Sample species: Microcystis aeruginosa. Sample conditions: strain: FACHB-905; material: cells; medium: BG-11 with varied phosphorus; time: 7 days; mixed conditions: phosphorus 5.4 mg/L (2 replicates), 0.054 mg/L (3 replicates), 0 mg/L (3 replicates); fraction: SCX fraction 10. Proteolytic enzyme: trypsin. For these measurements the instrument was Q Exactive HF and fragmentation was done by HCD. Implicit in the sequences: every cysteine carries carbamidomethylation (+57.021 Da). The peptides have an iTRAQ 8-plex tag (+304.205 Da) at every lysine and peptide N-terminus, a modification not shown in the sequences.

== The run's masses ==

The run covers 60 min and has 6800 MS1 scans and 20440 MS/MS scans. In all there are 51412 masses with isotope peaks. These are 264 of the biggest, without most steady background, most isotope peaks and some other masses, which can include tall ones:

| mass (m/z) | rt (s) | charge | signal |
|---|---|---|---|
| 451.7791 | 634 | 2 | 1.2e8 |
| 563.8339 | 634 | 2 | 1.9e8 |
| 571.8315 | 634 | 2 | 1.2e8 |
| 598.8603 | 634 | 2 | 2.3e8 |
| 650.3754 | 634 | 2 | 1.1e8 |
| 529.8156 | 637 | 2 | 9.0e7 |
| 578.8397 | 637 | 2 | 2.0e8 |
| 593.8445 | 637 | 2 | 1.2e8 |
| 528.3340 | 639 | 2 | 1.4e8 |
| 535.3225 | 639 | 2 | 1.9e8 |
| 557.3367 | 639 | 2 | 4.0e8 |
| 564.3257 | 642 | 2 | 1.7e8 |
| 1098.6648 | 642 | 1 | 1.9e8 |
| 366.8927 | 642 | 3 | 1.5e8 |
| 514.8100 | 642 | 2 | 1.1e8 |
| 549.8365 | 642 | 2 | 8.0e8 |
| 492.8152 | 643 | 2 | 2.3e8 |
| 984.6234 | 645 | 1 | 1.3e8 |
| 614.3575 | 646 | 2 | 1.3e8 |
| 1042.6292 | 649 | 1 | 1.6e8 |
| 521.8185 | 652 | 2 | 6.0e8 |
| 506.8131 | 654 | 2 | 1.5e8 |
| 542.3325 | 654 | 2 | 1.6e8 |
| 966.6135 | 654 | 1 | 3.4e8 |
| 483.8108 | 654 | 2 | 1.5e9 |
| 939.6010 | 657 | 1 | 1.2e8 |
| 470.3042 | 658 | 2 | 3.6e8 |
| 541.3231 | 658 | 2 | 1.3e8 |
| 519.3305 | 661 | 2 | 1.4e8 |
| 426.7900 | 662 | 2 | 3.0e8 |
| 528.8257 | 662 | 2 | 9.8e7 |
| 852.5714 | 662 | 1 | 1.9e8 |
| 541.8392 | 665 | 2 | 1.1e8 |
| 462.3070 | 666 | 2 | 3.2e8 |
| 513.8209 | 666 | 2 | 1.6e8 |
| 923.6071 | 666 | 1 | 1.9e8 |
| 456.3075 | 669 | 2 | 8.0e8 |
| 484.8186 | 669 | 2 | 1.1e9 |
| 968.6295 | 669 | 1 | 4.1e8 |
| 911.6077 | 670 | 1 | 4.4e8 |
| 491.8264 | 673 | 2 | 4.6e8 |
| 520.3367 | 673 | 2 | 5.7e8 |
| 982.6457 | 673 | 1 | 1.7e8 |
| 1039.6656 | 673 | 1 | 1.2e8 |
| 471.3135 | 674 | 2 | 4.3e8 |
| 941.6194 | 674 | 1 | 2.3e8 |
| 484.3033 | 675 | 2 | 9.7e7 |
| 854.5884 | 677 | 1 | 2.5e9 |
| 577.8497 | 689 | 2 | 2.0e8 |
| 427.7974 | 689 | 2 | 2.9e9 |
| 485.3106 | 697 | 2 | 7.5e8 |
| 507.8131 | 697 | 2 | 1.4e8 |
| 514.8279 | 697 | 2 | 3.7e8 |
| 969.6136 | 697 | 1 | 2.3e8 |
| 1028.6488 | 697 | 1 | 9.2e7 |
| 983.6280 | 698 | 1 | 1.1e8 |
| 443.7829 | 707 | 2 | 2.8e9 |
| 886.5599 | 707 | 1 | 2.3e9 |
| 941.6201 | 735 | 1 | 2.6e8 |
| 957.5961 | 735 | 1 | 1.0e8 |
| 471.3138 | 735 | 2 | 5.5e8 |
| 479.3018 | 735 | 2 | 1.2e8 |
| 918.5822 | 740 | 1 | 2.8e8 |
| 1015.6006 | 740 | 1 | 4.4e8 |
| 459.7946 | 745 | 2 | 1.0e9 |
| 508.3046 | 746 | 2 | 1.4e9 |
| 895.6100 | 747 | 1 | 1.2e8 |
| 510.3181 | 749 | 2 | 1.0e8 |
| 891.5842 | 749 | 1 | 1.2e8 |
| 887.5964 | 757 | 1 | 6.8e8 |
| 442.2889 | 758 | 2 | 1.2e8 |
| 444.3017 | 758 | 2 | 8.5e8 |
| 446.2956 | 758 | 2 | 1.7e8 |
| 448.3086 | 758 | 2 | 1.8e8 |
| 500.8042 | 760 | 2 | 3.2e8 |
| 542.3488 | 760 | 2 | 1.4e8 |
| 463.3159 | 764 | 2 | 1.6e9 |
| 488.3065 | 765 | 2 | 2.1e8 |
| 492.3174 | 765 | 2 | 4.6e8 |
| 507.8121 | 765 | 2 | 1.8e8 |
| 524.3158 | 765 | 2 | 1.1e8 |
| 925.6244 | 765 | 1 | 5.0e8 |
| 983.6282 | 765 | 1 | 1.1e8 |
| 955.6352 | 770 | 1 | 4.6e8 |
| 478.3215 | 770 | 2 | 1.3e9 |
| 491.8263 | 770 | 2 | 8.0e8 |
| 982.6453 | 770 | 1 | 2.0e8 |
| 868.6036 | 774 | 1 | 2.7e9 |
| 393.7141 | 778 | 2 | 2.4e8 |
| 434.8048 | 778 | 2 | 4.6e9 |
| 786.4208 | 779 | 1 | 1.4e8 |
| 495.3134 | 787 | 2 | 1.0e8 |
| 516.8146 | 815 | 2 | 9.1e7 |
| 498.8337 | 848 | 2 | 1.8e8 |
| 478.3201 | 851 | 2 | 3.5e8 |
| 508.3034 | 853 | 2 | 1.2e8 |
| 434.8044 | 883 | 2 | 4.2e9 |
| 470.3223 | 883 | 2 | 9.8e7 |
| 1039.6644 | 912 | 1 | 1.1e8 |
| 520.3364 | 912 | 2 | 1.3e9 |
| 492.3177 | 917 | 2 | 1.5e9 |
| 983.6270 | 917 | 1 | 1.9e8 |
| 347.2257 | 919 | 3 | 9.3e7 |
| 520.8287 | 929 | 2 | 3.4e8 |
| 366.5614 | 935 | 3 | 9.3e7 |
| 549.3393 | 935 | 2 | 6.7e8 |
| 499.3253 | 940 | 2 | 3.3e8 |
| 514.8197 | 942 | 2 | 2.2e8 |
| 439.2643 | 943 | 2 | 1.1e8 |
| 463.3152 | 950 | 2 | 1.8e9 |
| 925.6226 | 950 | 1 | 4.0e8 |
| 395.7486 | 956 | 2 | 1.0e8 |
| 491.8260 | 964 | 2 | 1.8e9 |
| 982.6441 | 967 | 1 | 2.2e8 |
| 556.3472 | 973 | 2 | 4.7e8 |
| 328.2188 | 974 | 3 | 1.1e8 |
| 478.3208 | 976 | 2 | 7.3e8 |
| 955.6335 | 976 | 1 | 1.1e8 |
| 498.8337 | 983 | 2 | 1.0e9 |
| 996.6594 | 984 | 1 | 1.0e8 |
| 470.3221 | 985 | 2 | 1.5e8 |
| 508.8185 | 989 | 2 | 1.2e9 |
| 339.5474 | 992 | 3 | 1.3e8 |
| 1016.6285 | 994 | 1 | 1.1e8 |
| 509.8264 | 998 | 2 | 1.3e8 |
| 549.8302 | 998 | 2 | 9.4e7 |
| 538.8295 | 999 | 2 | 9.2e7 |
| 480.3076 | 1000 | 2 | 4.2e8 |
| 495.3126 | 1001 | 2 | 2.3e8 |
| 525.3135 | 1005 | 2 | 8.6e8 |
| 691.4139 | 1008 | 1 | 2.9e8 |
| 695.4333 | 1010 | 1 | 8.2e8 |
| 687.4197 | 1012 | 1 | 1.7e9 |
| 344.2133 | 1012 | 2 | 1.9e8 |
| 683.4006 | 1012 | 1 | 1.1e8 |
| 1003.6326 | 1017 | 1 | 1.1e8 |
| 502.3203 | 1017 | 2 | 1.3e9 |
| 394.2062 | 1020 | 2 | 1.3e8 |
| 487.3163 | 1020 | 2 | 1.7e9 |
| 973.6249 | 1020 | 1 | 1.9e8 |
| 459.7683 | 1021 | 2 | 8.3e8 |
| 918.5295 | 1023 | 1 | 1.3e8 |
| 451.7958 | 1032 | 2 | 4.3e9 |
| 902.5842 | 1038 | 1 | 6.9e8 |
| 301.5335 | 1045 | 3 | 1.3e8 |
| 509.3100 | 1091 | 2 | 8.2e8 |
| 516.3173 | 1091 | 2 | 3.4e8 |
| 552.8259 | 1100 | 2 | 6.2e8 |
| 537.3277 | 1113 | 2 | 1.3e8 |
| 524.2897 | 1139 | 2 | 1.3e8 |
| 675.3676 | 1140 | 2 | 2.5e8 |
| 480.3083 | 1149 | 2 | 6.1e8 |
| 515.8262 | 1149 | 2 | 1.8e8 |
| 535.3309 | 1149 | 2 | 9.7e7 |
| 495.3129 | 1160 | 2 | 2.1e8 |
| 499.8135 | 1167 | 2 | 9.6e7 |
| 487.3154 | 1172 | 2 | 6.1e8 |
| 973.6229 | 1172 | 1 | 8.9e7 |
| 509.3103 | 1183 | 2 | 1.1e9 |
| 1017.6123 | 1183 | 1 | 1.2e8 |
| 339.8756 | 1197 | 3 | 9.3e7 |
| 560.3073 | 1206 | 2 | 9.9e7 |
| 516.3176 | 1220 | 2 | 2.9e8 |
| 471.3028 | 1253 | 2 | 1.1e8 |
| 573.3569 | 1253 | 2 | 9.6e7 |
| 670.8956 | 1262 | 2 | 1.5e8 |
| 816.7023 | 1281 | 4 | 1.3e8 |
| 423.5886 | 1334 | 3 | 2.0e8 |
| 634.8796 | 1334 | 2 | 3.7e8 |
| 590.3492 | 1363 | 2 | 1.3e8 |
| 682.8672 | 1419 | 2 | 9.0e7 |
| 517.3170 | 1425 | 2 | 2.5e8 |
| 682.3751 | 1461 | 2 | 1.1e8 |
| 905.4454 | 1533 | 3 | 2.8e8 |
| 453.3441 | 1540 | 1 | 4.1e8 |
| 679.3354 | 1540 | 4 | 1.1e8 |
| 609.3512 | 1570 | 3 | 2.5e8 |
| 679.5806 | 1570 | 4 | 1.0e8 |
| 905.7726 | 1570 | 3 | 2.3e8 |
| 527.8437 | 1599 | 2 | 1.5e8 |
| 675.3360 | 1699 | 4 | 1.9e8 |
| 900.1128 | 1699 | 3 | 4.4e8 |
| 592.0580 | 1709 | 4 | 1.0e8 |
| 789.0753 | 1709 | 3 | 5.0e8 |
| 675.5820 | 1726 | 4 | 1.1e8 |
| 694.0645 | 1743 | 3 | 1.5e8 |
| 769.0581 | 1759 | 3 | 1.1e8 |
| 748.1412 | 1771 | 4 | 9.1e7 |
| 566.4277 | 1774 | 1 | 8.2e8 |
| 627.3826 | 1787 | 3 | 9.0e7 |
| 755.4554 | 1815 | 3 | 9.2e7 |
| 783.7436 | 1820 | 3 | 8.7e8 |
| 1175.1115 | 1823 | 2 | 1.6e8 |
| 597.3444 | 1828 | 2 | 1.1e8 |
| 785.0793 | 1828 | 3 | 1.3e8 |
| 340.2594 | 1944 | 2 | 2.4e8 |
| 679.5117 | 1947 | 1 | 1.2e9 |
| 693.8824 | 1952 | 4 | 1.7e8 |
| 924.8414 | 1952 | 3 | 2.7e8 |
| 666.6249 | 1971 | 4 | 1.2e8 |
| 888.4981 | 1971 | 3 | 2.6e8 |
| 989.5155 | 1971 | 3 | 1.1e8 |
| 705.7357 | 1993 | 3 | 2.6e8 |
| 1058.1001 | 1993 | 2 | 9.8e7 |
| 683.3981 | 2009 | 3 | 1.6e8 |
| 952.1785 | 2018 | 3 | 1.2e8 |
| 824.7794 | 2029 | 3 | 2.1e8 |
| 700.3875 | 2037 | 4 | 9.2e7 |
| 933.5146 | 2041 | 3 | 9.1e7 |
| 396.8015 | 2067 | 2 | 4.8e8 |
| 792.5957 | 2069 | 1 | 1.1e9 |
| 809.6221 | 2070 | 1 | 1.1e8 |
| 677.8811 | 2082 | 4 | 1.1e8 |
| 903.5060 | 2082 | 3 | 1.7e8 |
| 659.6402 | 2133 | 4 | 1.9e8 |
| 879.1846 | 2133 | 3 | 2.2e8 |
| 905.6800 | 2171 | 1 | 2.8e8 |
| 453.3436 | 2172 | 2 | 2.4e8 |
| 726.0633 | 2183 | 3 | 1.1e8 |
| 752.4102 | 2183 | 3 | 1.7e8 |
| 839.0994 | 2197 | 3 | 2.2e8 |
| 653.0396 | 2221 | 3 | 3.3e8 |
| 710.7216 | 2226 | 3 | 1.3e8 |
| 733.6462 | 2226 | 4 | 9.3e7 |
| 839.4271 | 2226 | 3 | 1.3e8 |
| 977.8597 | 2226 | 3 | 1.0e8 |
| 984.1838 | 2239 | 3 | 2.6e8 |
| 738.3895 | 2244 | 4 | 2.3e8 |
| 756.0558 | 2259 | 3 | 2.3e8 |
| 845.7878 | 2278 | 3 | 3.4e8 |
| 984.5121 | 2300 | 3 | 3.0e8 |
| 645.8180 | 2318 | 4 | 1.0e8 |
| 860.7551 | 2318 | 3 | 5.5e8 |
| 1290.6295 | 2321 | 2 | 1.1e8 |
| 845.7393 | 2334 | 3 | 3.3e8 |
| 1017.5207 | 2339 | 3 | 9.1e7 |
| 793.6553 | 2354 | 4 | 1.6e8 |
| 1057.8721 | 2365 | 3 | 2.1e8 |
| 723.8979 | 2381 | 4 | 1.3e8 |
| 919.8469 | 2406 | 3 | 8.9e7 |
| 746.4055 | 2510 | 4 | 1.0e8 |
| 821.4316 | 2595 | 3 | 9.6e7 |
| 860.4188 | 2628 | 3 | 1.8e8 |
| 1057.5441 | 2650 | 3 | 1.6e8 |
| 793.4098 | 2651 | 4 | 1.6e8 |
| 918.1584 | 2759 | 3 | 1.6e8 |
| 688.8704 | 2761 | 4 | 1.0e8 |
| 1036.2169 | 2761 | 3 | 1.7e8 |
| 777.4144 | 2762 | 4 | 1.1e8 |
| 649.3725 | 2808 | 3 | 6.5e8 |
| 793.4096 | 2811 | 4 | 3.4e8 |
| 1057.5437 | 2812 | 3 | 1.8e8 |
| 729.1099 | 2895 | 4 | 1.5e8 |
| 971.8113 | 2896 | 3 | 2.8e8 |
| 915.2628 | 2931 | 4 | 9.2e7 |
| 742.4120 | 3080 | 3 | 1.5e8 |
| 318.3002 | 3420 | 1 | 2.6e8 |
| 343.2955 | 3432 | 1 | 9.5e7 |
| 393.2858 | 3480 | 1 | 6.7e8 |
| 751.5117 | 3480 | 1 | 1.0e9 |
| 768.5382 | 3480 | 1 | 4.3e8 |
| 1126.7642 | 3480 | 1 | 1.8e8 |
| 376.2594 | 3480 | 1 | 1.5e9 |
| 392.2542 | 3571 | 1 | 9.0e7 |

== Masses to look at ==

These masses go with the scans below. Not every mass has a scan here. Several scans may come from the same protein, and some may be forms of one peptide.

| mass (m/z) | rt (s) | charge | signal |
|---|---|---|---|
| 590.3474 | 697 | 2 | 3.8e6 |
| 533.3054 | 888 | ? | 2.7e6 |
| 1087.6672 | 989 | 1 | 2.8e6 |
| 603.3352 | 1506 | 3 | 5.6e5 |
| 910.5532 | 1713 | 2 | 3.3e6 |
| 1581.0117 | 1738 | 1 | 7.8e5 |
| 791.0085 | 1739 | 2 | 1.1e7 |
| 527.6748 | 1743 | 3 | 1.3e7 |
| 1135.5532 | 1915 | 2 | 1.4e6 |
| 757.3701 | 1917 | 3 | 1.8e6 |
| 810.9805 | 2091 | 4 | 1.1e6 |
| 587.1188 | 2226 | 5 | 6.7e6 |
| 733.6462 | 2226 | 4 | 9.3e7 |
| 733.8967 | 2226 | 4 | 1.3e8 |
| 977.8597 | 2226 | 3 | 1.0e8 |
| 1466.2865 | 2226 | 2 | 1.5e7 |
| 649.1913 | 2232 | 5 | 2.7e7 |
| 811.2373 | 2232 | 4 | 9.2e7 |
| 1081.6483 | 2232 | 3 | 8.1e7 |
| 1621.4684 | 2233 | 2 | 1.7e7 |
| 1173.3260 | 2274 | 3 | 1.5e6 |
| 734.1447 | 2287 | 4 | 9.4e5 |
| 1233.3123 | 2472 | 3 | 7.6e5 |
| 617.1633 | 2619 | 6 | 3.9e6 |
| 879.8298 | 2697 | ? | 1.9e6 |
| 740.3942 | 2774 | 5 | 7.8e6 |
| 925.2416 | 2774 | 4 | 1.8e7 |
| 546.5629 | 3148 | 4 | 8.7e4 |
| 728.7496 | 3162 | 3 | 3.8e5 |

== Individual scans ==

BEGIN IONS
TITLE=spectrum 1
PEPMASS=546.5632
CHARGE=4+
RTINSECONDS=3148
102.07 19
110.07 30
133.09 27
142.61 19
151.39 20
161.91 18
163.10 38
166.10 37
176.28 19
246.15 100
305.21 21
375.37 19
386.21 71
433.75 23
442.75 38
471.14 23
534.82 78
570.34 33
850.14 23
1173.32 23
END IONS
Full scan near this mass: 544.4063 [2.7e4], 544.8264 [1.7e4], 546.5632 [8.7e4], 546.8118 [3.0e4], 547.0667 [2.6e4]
First choice: TVEHLLAALTALGVEDAR, 90%
From: UDP-3-O-acyl-N-acetylglucosamine deacetylase (lpxC, B0JQ20)
Assignments:
110.07  imm(H)
246.15  y2
305.21  cleaved tag
386.21  b4 2+
433.75  b5-H2O 2+
442.75  b5 2+
534.82  b7 2+
570.34  b8 2+

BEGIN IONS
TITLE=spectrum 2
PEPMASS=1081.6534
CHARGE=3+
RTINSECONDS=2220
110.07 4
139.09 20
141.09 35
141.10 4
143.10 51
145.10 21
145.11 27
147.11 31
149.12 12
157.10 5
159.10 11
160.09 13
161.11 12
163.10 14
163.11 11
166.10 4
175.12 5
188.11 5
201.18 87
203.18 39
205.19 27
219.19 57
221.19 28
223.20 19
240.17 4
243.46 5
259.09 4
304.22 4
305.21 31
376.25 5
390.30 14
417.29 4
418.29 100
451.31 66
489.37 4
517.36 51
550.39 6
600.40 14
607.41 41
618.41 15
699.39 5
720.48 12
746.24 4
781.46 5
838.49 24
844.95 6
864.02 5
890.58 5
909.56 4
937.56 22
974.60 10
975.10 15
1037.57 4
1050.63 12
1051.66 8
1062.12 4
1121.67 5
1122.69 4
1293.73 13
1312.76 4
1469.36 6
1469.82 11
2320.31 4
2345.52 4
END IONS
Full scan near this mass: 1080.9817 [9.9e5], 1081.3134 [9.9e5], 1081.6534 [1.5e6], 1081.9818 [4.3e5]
First choice: LVTYGVLAGDKGPIEQTGLIGVK as its M+2 isotope, 98%
From: Allophycocyanin-B (apcD, B0JUJ7)
Assignments:
305.21  cleaved tag
390.30  a1
417.29  y5 2+
418.29  b1
451.31  y1
489.37  a2
517.36  b2
550.39  y2
600.40  b3-H2O
607.41  y3
618.41  b3
720.48  y4
781.46  b4
838.49  b5
890.58  y6
909.56  a6
937.56  b6
974.60  y13 2+
975.10  y13 2+ isotope
1050.63  b7
1121.67  b8
1293.73  b10

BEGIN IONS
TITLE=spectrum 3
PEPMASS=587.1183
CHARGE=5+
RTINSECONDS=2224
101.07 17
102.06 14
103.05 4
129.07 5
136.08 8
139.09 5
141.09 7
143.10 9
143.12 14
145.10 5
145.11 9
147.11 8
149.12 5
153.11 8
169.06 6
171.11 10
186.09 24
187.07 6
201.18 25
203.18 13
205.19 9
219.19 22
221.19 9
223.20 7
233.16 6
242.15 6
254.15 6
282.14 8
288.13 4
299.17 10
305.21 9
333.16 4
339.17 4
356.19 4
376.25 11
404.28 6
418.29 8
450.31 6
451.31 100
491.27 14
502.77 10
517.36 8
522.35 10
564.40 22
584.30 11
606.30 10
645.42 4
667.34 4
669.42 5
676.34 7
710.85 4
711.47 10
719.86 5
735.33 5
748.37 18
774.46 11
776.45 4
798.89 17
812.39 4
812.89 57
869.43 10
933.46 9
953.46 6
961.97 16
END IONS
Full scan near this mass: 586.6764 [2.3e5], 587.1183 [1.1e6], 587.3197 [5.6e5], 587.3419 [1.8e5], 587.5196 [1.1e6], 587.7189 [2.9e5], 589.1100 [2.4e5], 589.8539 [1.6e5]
First choice: ADDELRYPSSGELQGIGQFLK, 99%
From: Allophycocyanin-B (apcD, B0JUJ7)
Assignments:
101.07  imm(Q)
102.06  imm(E)
136.08  imm(Y)
143.12  internal-GI-CO
169.06  internal-GE-H2O
171.11  internal-GI
186.09  internal-QG
187.07  internal-GE
242.15  internal-LQ
299.17  internal-LQG
333.16  internal-GQF
356.19  internal-QGIG
376.25  b1
451.31  y1
491.27  b2
502.77  b6 2+
564.40  y2
584.30  b7 2+
606.30  b3
667.34  b9-H2O 2+
676.34  b9 2+
710.85  b10-H2O 2+
711.47  y3
719.86  b10 2+
748.37  b11 2+
812.89  b12 2+
869.43  b13 2+
933.46  b14 2+
953.46  b15-NH3 2+
961.97  b15 2+

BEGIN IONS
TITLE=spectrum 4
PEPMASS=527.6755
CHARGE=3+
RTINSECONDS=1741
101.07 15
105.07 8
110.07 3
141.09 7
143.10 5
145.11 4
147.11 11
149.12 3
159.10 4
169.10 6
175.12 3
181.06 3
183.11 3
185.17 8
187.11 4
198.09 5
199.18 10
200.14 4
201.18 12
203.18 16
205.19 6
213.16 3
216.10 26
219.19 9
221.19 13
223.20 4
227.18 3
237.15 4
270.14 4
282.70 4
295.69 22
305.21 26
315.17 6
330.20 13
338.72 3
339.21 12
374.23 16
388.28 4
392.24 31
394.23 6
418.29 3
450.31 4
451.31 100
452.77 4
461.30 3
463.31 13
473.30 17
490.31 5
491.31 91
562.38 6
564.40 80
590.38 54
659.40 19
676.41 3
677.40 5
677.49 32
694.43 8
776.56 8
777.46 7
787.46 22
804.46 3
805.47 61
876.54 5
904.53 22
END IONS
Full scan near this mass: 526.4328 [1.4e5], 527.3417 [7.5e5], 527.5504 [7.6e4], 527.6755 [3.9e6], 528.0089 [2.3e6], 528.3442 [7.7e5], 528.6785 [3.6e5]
First choice: SVVSQVILK, 99%
From: Allophycocyanin-B (apcD, B0JUJ7)
Assignments:
101.07  imm(Q)
169.10  internal-VS-H2O
187.11  internal-VS
198.09  internal-SQ-H2O
199.18  internal-IL-CO
216.10  internal-SQ
227.18  internal-IL
282.70  y2 2+
305.21  cleaved tag
315.17  internal-VSQ
392.24  b1
451.31  y1
463.31  a2
473.30  b2-H2O
491.31  b2
562.38  a3
564.40  y2
590.38  b3
659.40  b4-H2O
677.40  b4
776.56  y4
787.46  b5-H2O
805.47  b5
876.54  a6
904.53  b6

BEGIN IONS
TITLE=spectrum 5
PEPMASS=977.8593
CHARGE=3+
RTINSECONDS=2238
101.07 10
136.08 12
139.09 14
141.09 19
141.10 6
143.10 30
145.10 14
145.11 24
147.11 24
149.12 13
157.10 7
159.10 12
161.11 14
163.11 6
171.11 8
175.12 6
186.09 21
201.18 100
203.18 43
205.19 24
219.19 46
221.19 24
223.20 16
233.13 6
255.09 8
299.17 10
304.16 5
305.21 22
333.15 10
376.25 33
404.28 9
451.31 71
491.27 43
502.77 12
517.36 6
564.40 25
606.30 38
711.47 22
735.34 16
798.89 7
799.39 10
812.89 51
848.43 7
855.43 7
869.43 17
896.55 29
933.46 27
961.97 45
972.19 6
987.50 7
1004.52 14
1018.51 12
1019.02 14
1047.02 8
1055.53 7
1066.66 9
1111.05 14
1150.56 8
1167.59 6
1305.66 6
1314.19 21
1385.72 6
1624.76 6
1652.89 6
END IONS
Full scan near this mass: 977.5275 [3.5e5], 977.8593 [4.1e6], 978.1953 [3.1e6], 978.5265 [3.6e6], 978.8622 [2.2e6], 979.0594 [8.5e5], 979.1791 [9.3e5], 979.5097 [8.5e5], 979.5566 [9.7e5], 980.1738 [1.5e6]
Same neutral mass as scan 3, in a different charge state and at about the same time. The peaks in common include scan 3's b6 2+, b12 2+, b13 2+, b14 2+, b15 2+, y1, y2 and y3.
First choice: ADDELRYPSSGELQGIGQFLK, 99%
From: Allophycocyanin-B (apcD, B0JUJ7)
Assignments:
101.07  imm(Q)
136.08  imm(Y)
171.11  internal-GI
186.09  internal-QG
299.17  internal-LQG
305.21  cleaved tag
333.15  internal-GQF
376.25  b1
451.31  y1
491.27  b2
502.77  b6 2+
564.40  y2
606.30  b3
711.47  y3
735.34  b4
812.89  b12 2+
848.43  b5
869.43  b13 2+
896.55  y5
933.46  b14 2+
961.97  b15 2+
972.19  precursor-NH3 3+
987.50  b6-NH3
1004.52  b6
1018.51  b16 2+
1047.02  b17 2+
1066.66  y7
1111.05  b18 2+
1150.56  b7-NH3
1167.59  b7
1624.76  b12

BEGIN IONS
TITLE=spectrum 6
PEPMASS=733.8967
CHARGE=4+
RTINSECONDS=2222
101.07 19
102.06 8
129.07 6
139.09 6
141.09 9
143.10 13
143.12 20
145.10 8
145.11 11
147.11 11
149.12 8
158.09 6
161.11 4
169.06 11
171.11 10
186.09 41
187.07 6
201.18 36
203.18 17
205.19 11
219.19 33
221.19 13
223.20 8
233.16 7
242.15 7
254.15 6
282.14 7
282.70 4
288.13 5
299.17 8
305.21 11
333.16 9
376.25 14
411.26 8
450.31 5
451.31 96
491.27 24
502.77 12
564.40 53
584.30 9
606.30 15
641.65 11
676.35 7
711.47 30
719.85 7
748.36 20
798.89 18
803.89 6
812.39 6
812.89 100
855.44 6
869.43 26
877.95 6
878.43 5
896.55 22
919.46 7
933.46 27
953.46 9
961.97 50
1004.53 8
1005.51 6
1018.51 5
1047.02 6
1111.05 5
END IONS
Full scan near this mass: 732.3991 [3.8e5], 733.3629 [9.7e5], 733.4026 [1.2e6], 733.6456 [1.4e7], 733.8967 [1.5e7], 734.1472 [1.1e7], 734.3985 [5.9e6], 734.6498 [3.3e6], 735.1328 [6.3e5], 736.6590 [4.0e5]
First choice: ADDELRYPSSGELQGIGQFLK as its M+1 isotope, 99%
From: Allophycocyanin-B (apcD, B0JUJ7)
Assignments:
101.07  imm(Q)
102.06  imm(E)
143.12  internal-GI-CO
158.09  internal-QG-CO
169.06  internal-GE-H2O
171.11  internal-GI
186.09  internal-QG
187.07  internal-GE
242.15  internal-LQ
282.70  y2 2+
299.17  internal-LQG
305.21  cleaved tag
333.16  internal-GQF
376.25  b1
451.31  y1
491.27  b2
502.77  b6 2+
564.40  y2
584.30  b7 2+
606.30  b3
676.35  b9 2+
711.47  y3
719.85  b10 2+
748.36  b11 2+
803.89  b12-H2O 2+
812.89  b12 2+
869.43  b13 2+
896.55  y5
933.46  b14 2+
953.46  b15-NH3 2+
961.97  b15 2+
1004.53  b6
1018.51  b16 2+
1047.02  b17 2+
1111.05  b18 2+

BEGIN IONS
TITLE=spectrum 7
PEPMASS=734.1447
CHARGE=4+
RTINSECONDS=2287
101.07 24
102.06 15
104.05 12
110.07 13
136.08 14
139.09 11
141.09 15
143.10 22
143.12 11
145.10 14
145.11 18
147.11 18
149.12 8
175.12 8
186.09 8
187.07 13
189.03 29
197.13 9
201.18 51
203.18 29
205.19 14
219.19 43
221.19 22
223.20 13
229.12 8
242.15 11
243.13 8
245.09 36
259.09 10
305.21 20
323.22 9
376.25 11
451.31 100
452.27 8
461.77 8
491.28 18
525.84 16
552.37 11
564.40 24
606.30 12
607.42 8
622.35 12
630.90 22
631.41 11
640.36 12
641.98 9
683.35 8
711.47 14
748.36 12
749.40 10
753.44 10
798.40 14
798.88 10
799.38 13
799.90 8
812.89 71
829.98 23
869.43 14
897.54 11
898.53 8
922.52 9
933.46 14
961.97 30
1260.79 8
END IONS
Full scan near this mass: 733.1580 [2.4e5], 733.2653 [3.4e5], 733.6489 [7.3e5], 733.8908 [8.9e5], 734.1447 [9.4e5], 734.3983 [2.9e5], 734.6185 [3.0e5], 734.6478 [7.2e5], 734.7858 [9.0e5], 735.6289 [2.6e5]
First choice: ADDELRYPSSGELQGIGQFLK as its M+2 isotope, 55%; or ADDELRYPSSGELQGIGQ(deam)FLK as its M+1 isotope, 45%
From: Allophycocyanin-B (apcD, B0JUJ7)
Assignments, taking the likeliest candidate:
101.07  imm(Q)
102.06  imm(E)
136.08  imm(Y)
305.21  cleaved tag
376.25  b1
451.31  y1
491.28  b2
564.40  y2
606.30  b3
711.47  y3
748.36  b11 2+
812.89  b12 2+
869.43  b13 2+
933.46  b14 2+
961.97  b15 2+

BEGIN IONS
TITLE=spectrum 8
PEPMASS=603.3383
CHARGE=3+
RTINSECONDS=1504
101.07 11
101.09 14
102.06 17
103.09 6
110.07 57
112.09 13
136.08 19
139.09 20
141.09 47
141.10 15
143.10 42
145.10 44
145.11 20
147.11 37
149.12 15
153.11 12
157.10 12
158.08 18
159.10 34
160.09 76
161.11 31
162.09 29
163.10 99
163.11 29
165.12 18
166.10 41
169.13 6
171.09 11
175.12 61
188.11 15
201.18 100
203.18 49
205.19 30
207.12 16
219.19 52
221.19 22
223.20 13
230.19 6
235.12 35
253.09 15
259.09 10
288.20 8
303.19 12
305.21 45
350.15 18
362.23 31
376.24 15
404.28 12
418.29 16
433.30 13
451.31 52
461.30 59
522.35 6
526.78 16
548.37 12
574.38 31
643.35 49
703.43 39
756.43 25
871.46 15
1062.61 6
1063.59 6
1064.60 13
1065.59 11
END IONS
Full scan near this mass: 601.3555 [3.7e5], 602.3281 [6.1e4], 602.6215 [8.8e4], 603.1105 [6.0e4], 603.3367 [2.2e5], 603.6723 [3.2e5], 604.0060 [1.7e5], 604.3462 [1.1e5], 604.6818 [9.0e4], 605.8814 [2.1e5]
First choice: unknown

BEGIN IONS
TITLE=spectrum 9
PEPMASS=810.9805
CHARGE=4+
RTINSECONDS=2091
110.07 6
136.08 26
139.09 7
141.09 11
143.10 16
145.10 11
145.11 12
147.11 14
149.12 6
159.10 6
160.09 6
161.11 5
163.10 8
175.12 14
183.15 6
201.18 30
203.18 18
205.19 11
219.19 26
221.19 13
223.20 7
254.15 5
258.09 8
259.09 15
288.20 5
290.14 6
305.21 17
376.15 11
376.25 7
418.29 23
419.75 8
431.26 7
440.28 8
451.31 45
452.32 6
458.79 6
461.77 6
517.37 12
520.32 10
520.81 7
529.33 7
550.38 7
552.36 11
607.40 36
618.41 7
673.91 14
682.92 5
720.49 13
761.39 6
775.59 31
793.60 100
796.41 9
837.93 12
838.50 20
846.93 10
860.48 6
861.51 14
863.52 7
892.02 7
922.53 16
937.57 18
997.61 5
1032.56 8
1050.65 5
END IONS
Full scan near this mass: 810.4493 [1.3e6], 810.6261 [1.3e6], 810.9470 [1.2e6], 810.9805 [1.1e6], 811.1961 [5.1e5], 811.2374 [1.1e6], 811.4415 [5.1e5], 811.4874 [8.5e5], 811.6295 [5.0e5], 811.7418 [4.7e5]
First choice: LVTYGVLAGDKGPIEQTGLIGVK, 90%
From: Allophycocyanin-B (apcD, B0JUJ7)
Assignments:
136.08  imm(Y)
418.29  b1
451.31  y1
517.37  b2
550.38  y2
607.40  y3
618.41  b3
720.49  y4
838.50  b5
863.52  b11 2+
892.02  b12 2+
937.57  b6
1050.65  b7

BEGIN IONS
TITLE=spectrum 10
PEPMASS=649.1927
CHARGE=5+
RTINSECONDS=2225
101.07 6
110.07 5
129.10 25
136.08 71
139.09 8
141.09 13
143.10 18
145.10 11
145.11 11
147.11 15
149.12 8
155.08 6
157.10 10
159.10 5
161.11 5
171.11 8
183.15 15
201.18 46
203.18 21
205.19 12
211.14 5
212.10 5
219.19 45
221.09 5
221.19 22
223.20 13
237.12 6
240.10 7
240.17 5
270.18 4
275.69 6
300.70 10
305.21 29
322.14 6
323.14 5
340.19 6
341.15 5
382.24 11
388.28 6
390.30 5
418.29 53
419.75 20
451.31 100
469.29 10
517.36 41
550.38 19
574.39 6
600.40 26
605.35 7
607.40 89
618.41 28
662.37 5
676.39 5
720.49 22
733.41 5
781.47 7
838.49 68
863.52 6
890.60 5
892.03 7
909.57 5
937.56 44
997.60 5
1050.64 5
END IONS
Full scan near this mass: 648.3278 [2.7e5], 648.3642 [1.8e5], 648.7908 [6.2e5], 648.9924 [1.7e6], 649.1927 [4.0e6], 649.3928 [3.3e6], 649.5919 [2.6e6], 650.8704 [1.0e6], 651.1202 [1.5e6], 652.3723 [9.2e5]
First choice: LVTYGVLAGDKGPIEQTGLIGVK as its M+1 isotope, 98%
From: Allophycocyanin-B (apcD, B0JUJ7)
Assignments:
101.07  imm(Q)
129.10  internal-GV-CO
136.08  imm(Y)
155.08  internal-GP
157.10  internal-GV
171.11  internal-GL
183.15  internal-PI-CO
211.14  internal-PI
221.09  internal-YG
270.18  internal-GVL
275.69  y2 2+
305.21  cleaved tag
322.14  internal-TYG
340.19  internal-PIE
390.30  a1
418.29  b1
451.31  y1
517.36  b2
550.38  y2
600.40  b3-H2O
605.35  internal-GDK
607.40  y3
618.41  b3
662.37  internal-GDKG
676.39  internal-AGDK
720.49  y4
781.47  b4
838.49  b5
863.52  b11 2+
890.60  y6
892.03  b12 2+
909.57  a6
937.56  b6
1050.64  b7

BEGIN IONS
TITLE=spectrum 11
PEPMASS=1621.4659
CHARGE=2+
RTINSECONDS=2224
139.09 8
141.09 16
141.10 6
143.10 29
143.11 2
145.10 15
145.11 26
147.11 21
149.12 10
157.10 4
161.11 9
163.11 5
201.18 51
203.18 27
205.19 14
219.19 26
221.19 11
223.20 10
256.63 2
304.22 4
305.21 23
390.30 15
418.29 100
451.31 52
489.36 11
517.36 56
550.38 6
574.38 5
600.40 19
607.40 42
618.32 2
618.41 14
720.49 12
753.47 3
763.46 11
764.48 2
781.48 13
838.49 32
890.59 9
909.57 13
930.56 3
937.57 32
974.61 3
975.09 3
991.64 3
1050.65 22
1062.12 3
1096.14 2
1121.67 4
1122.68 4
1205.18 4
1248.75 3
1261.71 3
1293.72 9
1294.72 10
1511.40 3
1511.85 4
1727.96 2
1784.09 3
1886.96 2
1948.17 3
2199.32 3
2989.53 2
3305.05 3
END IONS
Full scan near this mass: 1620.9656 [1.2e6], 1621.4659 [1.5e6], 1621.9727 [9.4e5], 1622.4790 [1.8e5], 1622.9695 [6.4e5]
First choice: LVTYGVLAGDKGPIEQTGLIGVK as its M+1 isotope, 98%
From: Allophycocyanin-B (apcD, B0JUJ7)
Assignments:
157.10  internal-GV
305.21  cleaved tag
390.30  a1
418.29  b1
451.31  y1
489.36  a2
517.36  b2
550.38  y2
600.40  b3-H2O
607.40  y3
618.41  b3
720.49  y4
753.47  a4
763.46  b4-H2O
781.48  b4
838.49  b5
890.59  y6
909.57  a6
937.57  b6
974.61  y13 2+
991.64  y7
1050.65  b7
1096.14  y16 2+
1121.67  b8
1122.68  b8 isotope
1248.75  y9
1293.72  b10
1294.72  b10 isotope
1948.17  y13

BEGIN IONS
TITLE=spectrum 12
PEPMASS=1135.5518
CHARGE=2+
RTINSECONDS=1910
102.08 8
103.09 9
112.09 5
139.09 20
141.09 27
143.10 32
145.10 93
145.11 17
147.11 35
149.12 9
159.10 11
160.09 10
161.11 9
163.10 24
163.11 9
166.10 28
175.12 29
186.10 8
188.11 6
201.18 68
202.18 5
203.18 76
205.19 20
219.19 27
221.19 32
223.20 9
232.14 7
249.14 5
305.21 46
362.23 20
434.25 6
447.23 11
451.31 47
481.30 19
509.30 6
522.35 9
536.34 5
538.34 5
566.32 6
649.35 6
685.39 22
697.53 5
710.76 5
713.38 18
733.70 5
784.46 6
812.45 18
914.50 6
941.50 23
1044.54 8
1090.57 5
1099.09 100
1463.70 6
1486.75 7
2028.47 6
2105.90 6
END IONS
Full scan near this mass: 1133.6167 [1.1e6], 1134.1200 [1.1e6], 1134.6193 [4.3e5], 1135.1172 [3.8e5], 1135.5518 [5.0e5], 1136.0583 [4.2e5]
First choice: GFGFVEMSSDEEEAK, 99%
From: RNA-binding region protein (MAE_45870, B0JUG1)
Assignments:
305.21  cleaved tag
362.23  b1
451.31  y1
481.30  a2
509.30  b2
522.35  y2
566.32  b3
685.39  a4
713.38  b4
784.46  a5
812.45  b5
941.50  b6

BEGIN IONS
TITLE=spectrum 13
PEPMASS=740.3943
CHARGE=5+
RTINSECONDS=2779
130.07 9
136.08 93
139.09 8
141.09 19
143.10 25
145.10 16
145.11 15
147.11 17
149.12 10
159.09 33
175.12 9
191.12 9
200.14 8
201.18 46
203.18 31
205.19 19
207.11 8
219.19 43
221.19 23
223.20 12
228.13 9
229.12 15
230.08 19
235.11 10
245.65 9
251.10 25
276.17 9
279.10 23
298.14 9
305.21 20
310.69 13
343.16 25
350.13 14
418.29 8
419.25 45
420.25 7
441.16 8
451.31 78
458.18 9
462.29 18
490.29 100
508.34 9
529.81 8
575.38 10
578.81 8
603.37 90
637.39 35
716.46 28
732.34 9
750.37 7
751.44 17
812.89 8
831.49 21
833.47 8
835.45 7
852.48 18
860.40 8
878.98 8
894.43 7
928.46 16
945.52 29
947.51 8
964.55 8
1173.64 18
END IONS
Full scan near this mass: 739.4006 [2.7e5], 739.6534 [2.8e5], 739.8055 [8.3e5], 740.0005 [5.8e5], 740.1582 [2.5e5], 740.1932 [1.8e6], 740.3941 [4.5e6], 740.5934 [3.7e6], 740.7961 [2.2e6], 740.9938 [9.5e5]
First choice: NAIIDNLDYAFTN(deam)GIDKDEITNWK as its M+1 isotope, 85%
From: Probable phosphoketolase (MAE_34870, B0JMM4)
Assignments:
136.08  imm(Y)
159.09  imm(W)
200.14  internal-NL-CO
207.11  internal-YA-CO
228.13  internal-NL
229.12  internal-ID
230.08  internal-DN
235.11  internal-YA
251.10  internal-DY-CO
279.10  internal-DY
305.21  cleaved tag
310.69  y2-NH3 2+
343.16  internal-IDN
350.13  internal-DYA
419.25  b1
451.31  y1
458.18  internal-DNLD
462.29  a2
490.29  b2
575.38  a3
603.37  b3
637.39  y2
716.46  b4
751.44  y3
831.49  b5
835.45  y4-NH3
852.48  y4
878.98  y9 2+
945.52  b6
1173.64  b8

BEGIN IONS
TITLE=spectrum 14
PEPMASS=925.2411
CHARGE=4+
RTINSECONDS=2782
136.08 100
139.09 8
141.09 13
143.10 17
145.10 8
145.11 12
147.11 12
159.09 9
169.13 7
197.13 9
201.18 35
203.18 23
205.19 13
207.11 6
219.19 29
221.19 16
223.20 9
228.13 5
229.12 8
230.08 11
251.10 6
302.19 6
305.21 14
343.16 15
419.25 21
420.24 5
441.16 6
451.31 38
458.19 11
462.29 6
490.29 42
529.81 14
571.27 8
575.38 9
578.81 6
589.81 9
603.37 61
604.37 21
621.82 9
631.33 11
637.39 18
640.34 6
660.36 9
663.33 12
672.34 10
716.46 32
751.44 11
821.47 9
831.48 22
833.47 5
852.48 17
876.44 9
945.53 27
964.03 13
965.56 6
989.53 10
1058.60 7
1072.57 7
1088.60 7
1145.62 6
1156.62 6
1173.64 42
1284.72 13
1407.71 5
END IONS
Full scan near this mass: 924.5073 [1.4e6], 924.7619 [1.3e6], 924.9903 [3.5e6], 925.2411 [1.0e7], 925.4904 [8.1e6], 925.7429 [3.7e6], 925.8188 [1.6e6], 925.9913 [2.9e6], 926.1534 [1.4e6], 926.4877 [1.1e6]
First choice: NAIIDNLDYAFTN(deam)GIDKDEITNWK as its M+1 isotope, 85%
From: Probable phosphoketolase (MAE_34870, B0JMM4)
Assignments:
136.08  imm(Y)
159.09  imm(W)
228.13  internal-NL
229.12  internal-ID
230.08  internal-DN
305.21  cleaved tag
343.16  internal-IDN
419.25  b1
451.31  y1
458.19  internal-DNLD
462.29  a2
490.29  b2
575.38  a3
603.37  b3
637.39  y2
716.46  b4
751.44  y3
821.47  y8 2+
831.48  b5
852.48  y4
945.53  b6
964.03  y11 2+
965.56  y5
1058.60  b7
1145.62  y14 2+
1156.62  b8-NH3
1173.64  b8

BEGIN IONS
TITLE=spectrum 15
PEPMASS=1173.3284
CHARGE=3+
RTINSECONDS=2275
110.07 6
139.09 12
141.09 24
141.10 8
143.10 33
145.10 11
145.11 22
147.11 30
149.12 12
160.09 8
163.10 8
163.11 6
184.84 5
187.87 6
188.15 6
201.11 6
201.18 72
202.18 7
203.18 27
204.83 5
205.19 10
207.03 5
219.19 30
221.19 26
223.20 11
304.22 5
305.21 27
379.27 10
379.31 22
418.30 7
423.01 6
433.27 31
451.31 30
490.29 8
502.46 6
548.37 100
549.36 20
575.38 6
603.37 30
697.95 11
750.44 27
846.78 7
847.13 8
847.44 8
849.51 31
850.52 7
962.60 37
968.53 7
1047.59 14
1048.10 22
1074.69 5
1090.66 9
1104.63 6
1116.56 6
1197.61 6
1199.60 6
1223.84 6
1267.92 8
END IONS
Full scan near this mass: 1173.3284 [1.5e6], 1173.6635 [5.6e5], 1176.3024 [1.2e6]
First choice: QGLFVIKPSGETVEIINDSGFEPK as its M+1 isotope, 98%
From: DUF3782 domain-containing protein (MAE_50470, B0JWY2)
Assignments:
305.21  cleaved tag
433.27  b1
451.31  y1
490.29  b2
548.37  y2
575.38  a3
603.37  b3
697.95  b7 2+
750.44  b4
849.51  b5
962.60  b6
968.53  y6
1047.59  b14 2+
1048.10  b14 2+ isotope

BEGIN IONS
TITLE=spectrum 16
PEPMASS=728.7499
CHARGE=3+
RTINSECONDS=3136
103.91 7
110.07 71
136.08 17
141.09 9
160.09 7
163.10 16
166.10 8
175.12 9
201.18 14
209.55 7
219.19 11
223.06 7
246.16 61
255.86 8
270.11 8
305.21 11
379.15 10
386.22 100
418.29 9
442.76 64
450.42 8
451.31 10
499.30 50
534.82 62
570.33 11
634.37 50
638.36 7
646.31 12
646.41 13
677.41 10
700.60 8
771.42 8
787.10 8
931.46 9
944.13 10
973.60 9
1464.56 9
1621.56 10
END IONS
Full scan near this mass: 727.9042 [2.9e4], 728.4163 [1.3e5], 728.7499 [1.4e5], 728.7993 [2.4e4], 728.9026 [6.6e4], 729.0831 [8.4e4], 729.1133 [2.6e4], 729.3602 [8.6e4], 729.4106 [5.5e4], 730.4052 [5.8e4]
First choice: TVEHLLAALTALGVEDAR as its M+1 isotope, 99%
From: UDP-3-O-acyl-N-acetylglucosamine deacetylase (lpxC, B0JQ20)
Assignments:
110.07  imm(H)
175.12  y1
246.16  y2
386.22  b4 2+
442.76  b5 2+
499.30  b6 2+
534.82  b7 2+
570.33  b8 2+
634.37  b3
646.31  y6
677.41  b10 2+
771.42  b4

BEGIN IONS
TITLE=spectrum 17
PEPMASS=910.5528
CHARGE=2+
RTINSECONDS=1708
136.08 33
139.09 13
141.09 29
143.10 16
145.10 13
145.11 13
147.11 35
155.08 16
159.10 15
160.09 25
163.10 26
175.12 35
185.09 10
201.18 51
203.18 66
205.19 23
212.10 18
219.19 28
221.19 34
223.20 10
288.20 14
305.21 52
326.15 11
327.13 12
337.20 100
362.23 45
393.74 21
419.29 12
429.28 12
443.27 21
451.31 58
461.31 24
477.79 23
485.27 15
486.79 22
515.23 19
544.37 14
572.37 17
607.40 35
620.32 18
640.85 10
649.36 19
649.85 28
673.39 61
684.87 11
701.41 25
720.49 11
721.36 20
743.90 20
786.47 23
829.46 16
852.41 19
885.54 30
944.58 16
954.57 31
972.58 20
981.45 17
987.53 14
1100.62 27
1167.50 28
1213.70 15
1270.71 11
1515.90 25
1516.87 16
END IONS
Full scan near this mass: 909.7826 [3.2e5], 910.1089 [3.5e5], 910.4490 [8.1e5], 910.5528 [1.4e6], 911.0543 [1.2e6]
Relative to scan 9, this peptide measures about 1420.80 Da lighter. The peaks in common include that scan's y1, y3 and y4.
First choice: GPIEQTGLIGVK, 99%
From: Allophycocyanin-B (apcD, B0JUJ7)
Assignments:
305.21  cleaved tag
362.23  b1
451.31  y1
544.37  a3
572.37  b3
607.40  y3
701.41  b4
720.49  y4
829.46  b5
987.53  b7
1100.62  b8
1213.70  b9
1270.71  b10

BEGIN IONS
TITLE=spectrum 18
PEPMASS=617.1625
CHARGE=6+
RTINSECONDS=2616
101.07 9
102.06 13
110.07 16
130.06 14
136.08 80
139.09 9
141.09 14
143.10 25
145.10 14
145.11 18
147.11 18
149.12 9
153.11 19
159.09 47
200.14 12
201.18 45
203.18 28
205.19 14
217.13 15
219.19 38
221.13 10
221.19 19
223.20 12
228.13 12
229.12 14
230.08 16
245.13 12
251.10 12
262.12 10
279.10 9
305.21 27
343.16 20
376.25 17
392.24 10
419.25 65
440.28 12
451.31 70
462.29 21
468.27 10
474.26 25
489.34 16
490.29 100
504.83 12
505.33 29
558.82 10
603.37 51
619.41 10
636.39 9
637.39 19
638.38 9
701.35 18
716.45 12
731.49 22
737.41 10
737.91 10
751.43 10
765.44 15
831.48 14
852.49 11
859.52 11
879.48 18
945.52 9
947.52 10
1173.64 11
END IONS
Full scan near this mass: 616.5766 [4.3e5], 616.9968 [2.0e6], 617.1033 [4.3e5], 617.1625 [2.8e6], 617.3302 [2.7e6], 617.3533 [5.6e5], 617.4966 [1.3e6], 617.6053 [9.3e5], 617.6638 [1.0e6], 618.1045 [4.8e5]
First choice: NAIIDNLDYAFTN(deam)GIDKDEITNWK as its M+1 isotope, 85%
From: Probable phosphoketolase (MAE_34870, B0JMM4)
Assignments:
102.06  imm(E)
136.08  imm(Y)
159.09  imm(W)
305.21  cleaved tag
419.25  b1
451.31  y1
462.29  a2
490.29  b2
603.37  b3
637.39  y2
716.45  b4
751.43  y3
831.48  b5
852.49  y4
945.52  b6
1173.64  b8

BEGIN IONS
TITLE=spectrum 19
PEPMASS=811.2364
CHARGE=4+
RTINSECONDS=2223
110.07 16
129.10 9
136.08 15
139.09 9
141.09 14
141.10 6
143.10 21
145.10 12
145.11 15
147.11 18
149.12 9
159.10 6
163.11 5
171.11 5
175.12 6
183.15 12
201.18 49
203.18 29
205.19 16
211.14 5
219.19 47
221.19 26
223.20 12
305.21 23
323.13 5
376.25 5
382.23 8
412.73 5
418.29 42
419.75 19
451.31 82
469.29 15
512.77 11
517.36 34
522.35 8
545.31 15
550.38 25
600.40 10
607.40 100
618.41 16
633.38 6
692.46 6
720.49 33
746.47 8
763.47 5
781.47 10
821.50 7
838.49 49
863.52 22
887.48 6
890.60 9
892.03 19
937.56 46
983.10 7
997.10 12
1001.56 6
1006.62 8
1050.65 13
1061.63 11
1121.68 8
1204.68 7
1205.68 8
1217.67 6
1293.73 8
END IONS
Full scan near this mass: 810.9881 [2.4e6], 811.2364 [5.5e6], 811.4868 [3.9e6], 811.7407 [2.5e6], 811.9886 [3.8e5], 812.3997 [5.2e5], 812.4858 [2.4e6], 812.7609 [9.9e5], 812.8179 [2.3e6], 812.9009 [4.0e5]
First choice: LVTYGVLAGDKGPIEQTGLIGVK as its M+1 isotope, 98%
From: Allophycocyanin-B (apcD, B0JUJ7)
Assignments:
136.08  imm(Y)
171.11  internal-GL
183.15  internal-PI-CO
211.14  internal-PI
305.21  cleaved tag
418.29  b1
451.31  y1
517.36  b2
550.38  y2
600.40  b3-H2O
607.40  y3
618.41  b3
720.49  y4
763.47  b4-H2O
781.47  b4
838.49  b5
863.52  b11 2+
890.60  y6
892.03  b12 2+
937.56  b6
997.10  b14 2+
1050.65  b7
1061.63  b15 2+
1121.68  b8
1204.68  b18 2+
1293.73  b10

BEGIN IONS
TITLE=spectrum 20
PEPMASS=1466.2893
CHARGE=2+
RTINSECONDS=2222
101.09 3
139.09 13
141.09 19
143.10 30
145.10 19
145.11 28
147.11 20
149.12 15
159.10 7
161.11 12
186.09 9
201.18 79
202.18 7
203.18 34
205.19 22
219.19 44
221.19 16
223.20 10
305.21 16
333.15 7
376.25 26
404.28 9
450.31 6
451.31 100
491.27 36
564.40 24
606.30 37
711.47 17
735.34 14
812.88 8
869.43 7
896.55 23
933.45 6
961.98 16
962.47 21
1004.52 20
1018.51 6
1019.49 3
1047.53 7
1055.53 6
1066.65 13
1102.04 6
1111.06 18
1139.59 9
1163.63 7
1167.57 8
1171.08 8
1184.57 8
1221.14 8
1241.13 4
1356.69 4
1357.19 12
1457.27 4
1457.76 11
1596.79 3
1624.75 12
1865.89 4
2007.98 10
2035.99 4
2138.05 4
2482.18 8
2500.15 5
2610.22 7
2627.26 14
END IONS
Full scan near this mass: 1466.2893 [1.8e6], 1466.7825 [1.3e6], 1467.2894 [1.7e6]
The same neutral mass as scan 5, in a different charge state and at about the same time. The peaks in common include scan 5's b15 2+, b16 2+, b18 2+, y1, y2, y3, y5 and y7.
First choice: ADDELRYPSSGELQGIGQFLK, 99%
From: Allophycocyanin-B (apcD, B0JUJ7)
Assignments:
186.09  internal-QG
305.21  cleaved tag
333.15  internal-GQF
376.25  b1
451.31  y1
491.27  b2
564.40  y2
606.30  b3
711.47  y3
735.34  b4
812.88  b12 2+
869.43  b13 2+
896.55  y5
933.45  b14 2+
961.98  b15 2+
962.47  b15 2+ isotope
1004.52  b6
1018.51  b16 2+
1066.65  y7
1102.04  b18-H2O 2+
1111.06  b18 2+
1139.59  a7
1163.63  y18 2+
1167.57  b7
1184.57  b19 2+
1221.14  y19 2+
1241.13  b20 2+
1457.27  precursor-H2O 2+
1457.76  precursor-NH3 2+
1624.75  b12
1865.89  b14
2035.99  b16

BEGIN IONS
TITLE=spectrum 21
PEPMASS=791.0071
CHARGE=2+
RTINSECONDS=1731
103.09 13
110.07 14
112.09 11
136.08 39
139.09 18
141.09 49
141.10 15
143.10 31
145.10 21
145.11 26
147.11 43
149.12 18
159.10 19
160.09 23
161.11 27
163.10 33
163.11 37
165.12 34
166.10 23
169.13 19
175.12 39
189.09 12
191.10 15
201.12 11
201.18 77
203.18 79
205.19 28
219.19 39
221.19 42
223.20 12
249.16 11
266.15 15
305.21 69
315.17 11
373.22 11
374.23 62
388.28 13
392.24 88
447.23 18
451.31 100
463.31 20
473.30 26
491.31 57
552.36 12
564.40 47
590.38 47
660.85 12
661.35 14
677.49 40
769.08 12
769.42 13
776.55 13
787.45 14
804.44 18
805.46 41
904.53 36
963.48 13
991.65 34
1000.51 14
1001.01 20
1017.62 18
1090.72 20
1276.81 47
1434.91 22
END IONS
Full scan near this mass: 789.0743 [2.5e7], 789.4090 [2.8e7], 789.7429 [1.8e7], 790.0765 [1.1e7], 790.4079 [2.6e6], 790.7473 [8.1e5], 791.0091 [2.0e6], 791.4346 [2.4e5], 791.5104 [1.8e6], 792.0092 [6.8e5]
Same neutral mass as scan 4, in a different charge state and at about the same time. Recurring here: that scan's b1, b2, b3, b5, b6, y1, y2 and y4.
First choice: SVVSQVILK, 99%
From: Allophycocyanin-B (apcD, B0JUJ7)
Assignments:
305.21  cleaved tag
315.17  internal-VSQ
392.24  b1
451.31  y1
463.31  a2
473.30  b2-H2O
491.31  b2
564.40  y2
590.38  b3
677.49  y3
776.55  y4
787.45  b5-H2O
805.46  b5
904.53  b6
991.65  y6
1017.62  b7
1090.72  y7

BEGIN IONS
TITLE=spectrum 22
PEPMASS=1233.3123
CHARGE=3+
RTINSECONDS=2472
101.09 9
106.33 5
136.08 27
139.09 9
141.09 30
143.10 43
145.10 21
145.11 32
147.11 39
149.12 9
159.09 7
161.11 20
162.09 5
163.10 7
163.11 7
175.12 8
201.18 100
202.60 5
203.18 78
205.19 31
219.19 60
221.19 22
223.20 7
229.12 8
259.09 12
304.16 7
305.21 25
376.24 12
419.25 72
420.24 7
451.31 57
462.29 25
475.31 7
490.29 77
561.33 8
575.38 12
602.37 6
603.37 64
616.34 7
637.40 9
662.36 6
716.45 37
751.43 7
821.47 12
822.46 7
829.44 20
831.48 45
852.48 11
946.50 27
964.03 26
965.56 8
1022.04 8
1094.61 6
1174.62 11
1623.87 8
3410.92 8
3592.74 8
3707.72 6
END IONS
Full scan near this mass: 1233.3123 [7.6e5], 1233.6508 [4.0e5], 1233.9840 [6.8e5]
First choice: NAIIDN(deam)LDYAFTN(deam)GIDKDEITNWK, 95%
From: Probable phosphoketolase (MAE_34870, B0JMM4)
Assignments:
136.08  imm(Y)
159.09  imm(W)
229.12  internal-ID
305.21  cleaved tag
419.25  b1
451.31  y1
462.29  a2
490.29  b2
575.38  a3
603.37  b3
637.40  y2
716.45  b4
751.43  y3
821.47  y8 2+
831.48  b5
852.48  y4
946.50  b6
964.03  y11 2+
965.56  y5
1094.61  y6
1174.62  b8

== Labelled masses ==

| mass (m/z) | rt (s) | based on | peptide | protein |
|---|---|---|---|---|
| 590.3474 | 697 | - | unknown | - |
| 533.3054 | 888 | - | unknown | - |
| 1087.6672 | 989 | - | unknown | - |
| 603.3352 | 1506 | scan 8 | unknown | - |
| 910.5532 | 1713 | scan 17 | GPIEQTGLIGVK | apcD |
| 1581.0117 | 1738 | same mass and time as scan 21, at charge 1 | SVVSQVILK | apcD |
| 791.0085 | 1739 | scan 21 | SVVSQVILK | apcD |
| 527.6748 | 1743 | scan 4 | SVVSQVILK | apcD |
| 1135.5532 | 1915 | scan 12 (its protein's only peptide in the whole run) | GFGFVEMSSDEEEAK | RNA-binding region protein (B0JUG1) (rests on one peptide) |
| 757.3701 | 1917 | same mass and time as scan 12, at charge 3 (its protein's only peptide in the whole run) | GFGFVEMSSDEEEAK | RNA-binding region protein (B0JUG1) (rests on one peptide) |
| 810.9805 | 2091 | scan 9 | LVTYGVLAGDKGPIEQTGLIGVK | apcD |
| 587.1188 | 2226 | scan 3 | ADDELRYPSSGELQGIGQFLK | apcD |
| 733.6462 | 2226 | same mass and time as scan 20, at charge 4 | ADDELRYPSSGELQGIGQFLK | apcD |
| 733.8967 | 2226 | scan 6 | ADDELRYPSSGELQGIGQFLK as its M+1 isotope | apcD |
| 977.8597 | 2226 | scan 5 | ADDELRYPSSGELQGIGQFLK | apcD |
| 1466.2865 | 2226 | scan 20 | ADDELRYPSSGELQGIGQFLK | apcD |
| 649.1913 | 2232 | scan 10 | LVTYGVLAGDKGPIEQTGLIGVK as its M+1 isotope | apcD |
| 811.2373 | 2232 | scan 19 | LVTYGVLAGDKGPIEQTGLIGVK as its M+1 isotope | apcD |
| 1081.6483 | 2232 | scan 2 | LVTYGVLAGDKGPIEQTGLIGVK as its M+2 isotope | apcD |
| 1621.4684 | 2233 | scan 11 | LVTYGVLAGDKGPIEQTGLIGVK as its M+1 isotope | apcD |
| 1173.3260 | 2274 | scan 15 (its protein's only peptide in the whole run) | QGLFVIKPSGETVEIINDSGFEPK as its M+1 isotope | DUF3782 domain-containing protein (B0JWY2) (rests on one peptide) |
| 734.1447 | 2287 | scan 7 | ADDELRYPSSGELQGIGQFLK as its M+2 isotope (uncertain) | apcD |
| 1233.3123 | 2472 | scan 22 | NAIIDN(deam)LDYAFTN(deam)GIDKDEITNWK | Probable phosphoketolase (B0JMM4) |
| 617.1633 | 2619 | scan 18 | NAIIDNLDYAFTN(deam)GIDKDEITNWK as its M+1 isotope | Probable phosphoketolase (B0JMM4) |
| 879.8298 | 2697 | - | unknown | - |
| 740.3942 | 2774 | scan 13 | NAIIDNLDYAFTN(deam)GIDKDEITNWK as its M+1 isotope | Probable phosphoketolase (B0JMM4) |
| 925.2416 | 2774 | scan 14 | NAIIDNLDYAFTN(deam)GIDKDEITNWK as its M+1 isotope | Probable phosphoketolase (B0JMM4) |
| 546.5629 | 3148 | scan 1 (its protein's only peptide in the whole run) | TVEHLLAALTALGVEDAR | lpxC (rests on one peptide) |
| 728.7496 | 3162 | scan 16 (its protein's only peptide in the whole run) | TVEHLLAALTALGVEDAR as its M+1 isotope | lpxC (rests on one peptide) |

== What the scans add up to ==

- Scans 2, 3, 4, 5, 6, 7, 9, 10, 11, 17, 19, 20 and 21: 4 peptides of Allophycocyanin-B (apcD, B0JUJ7). These scans cover residues 2-31 and 91-113 of its 161 residues.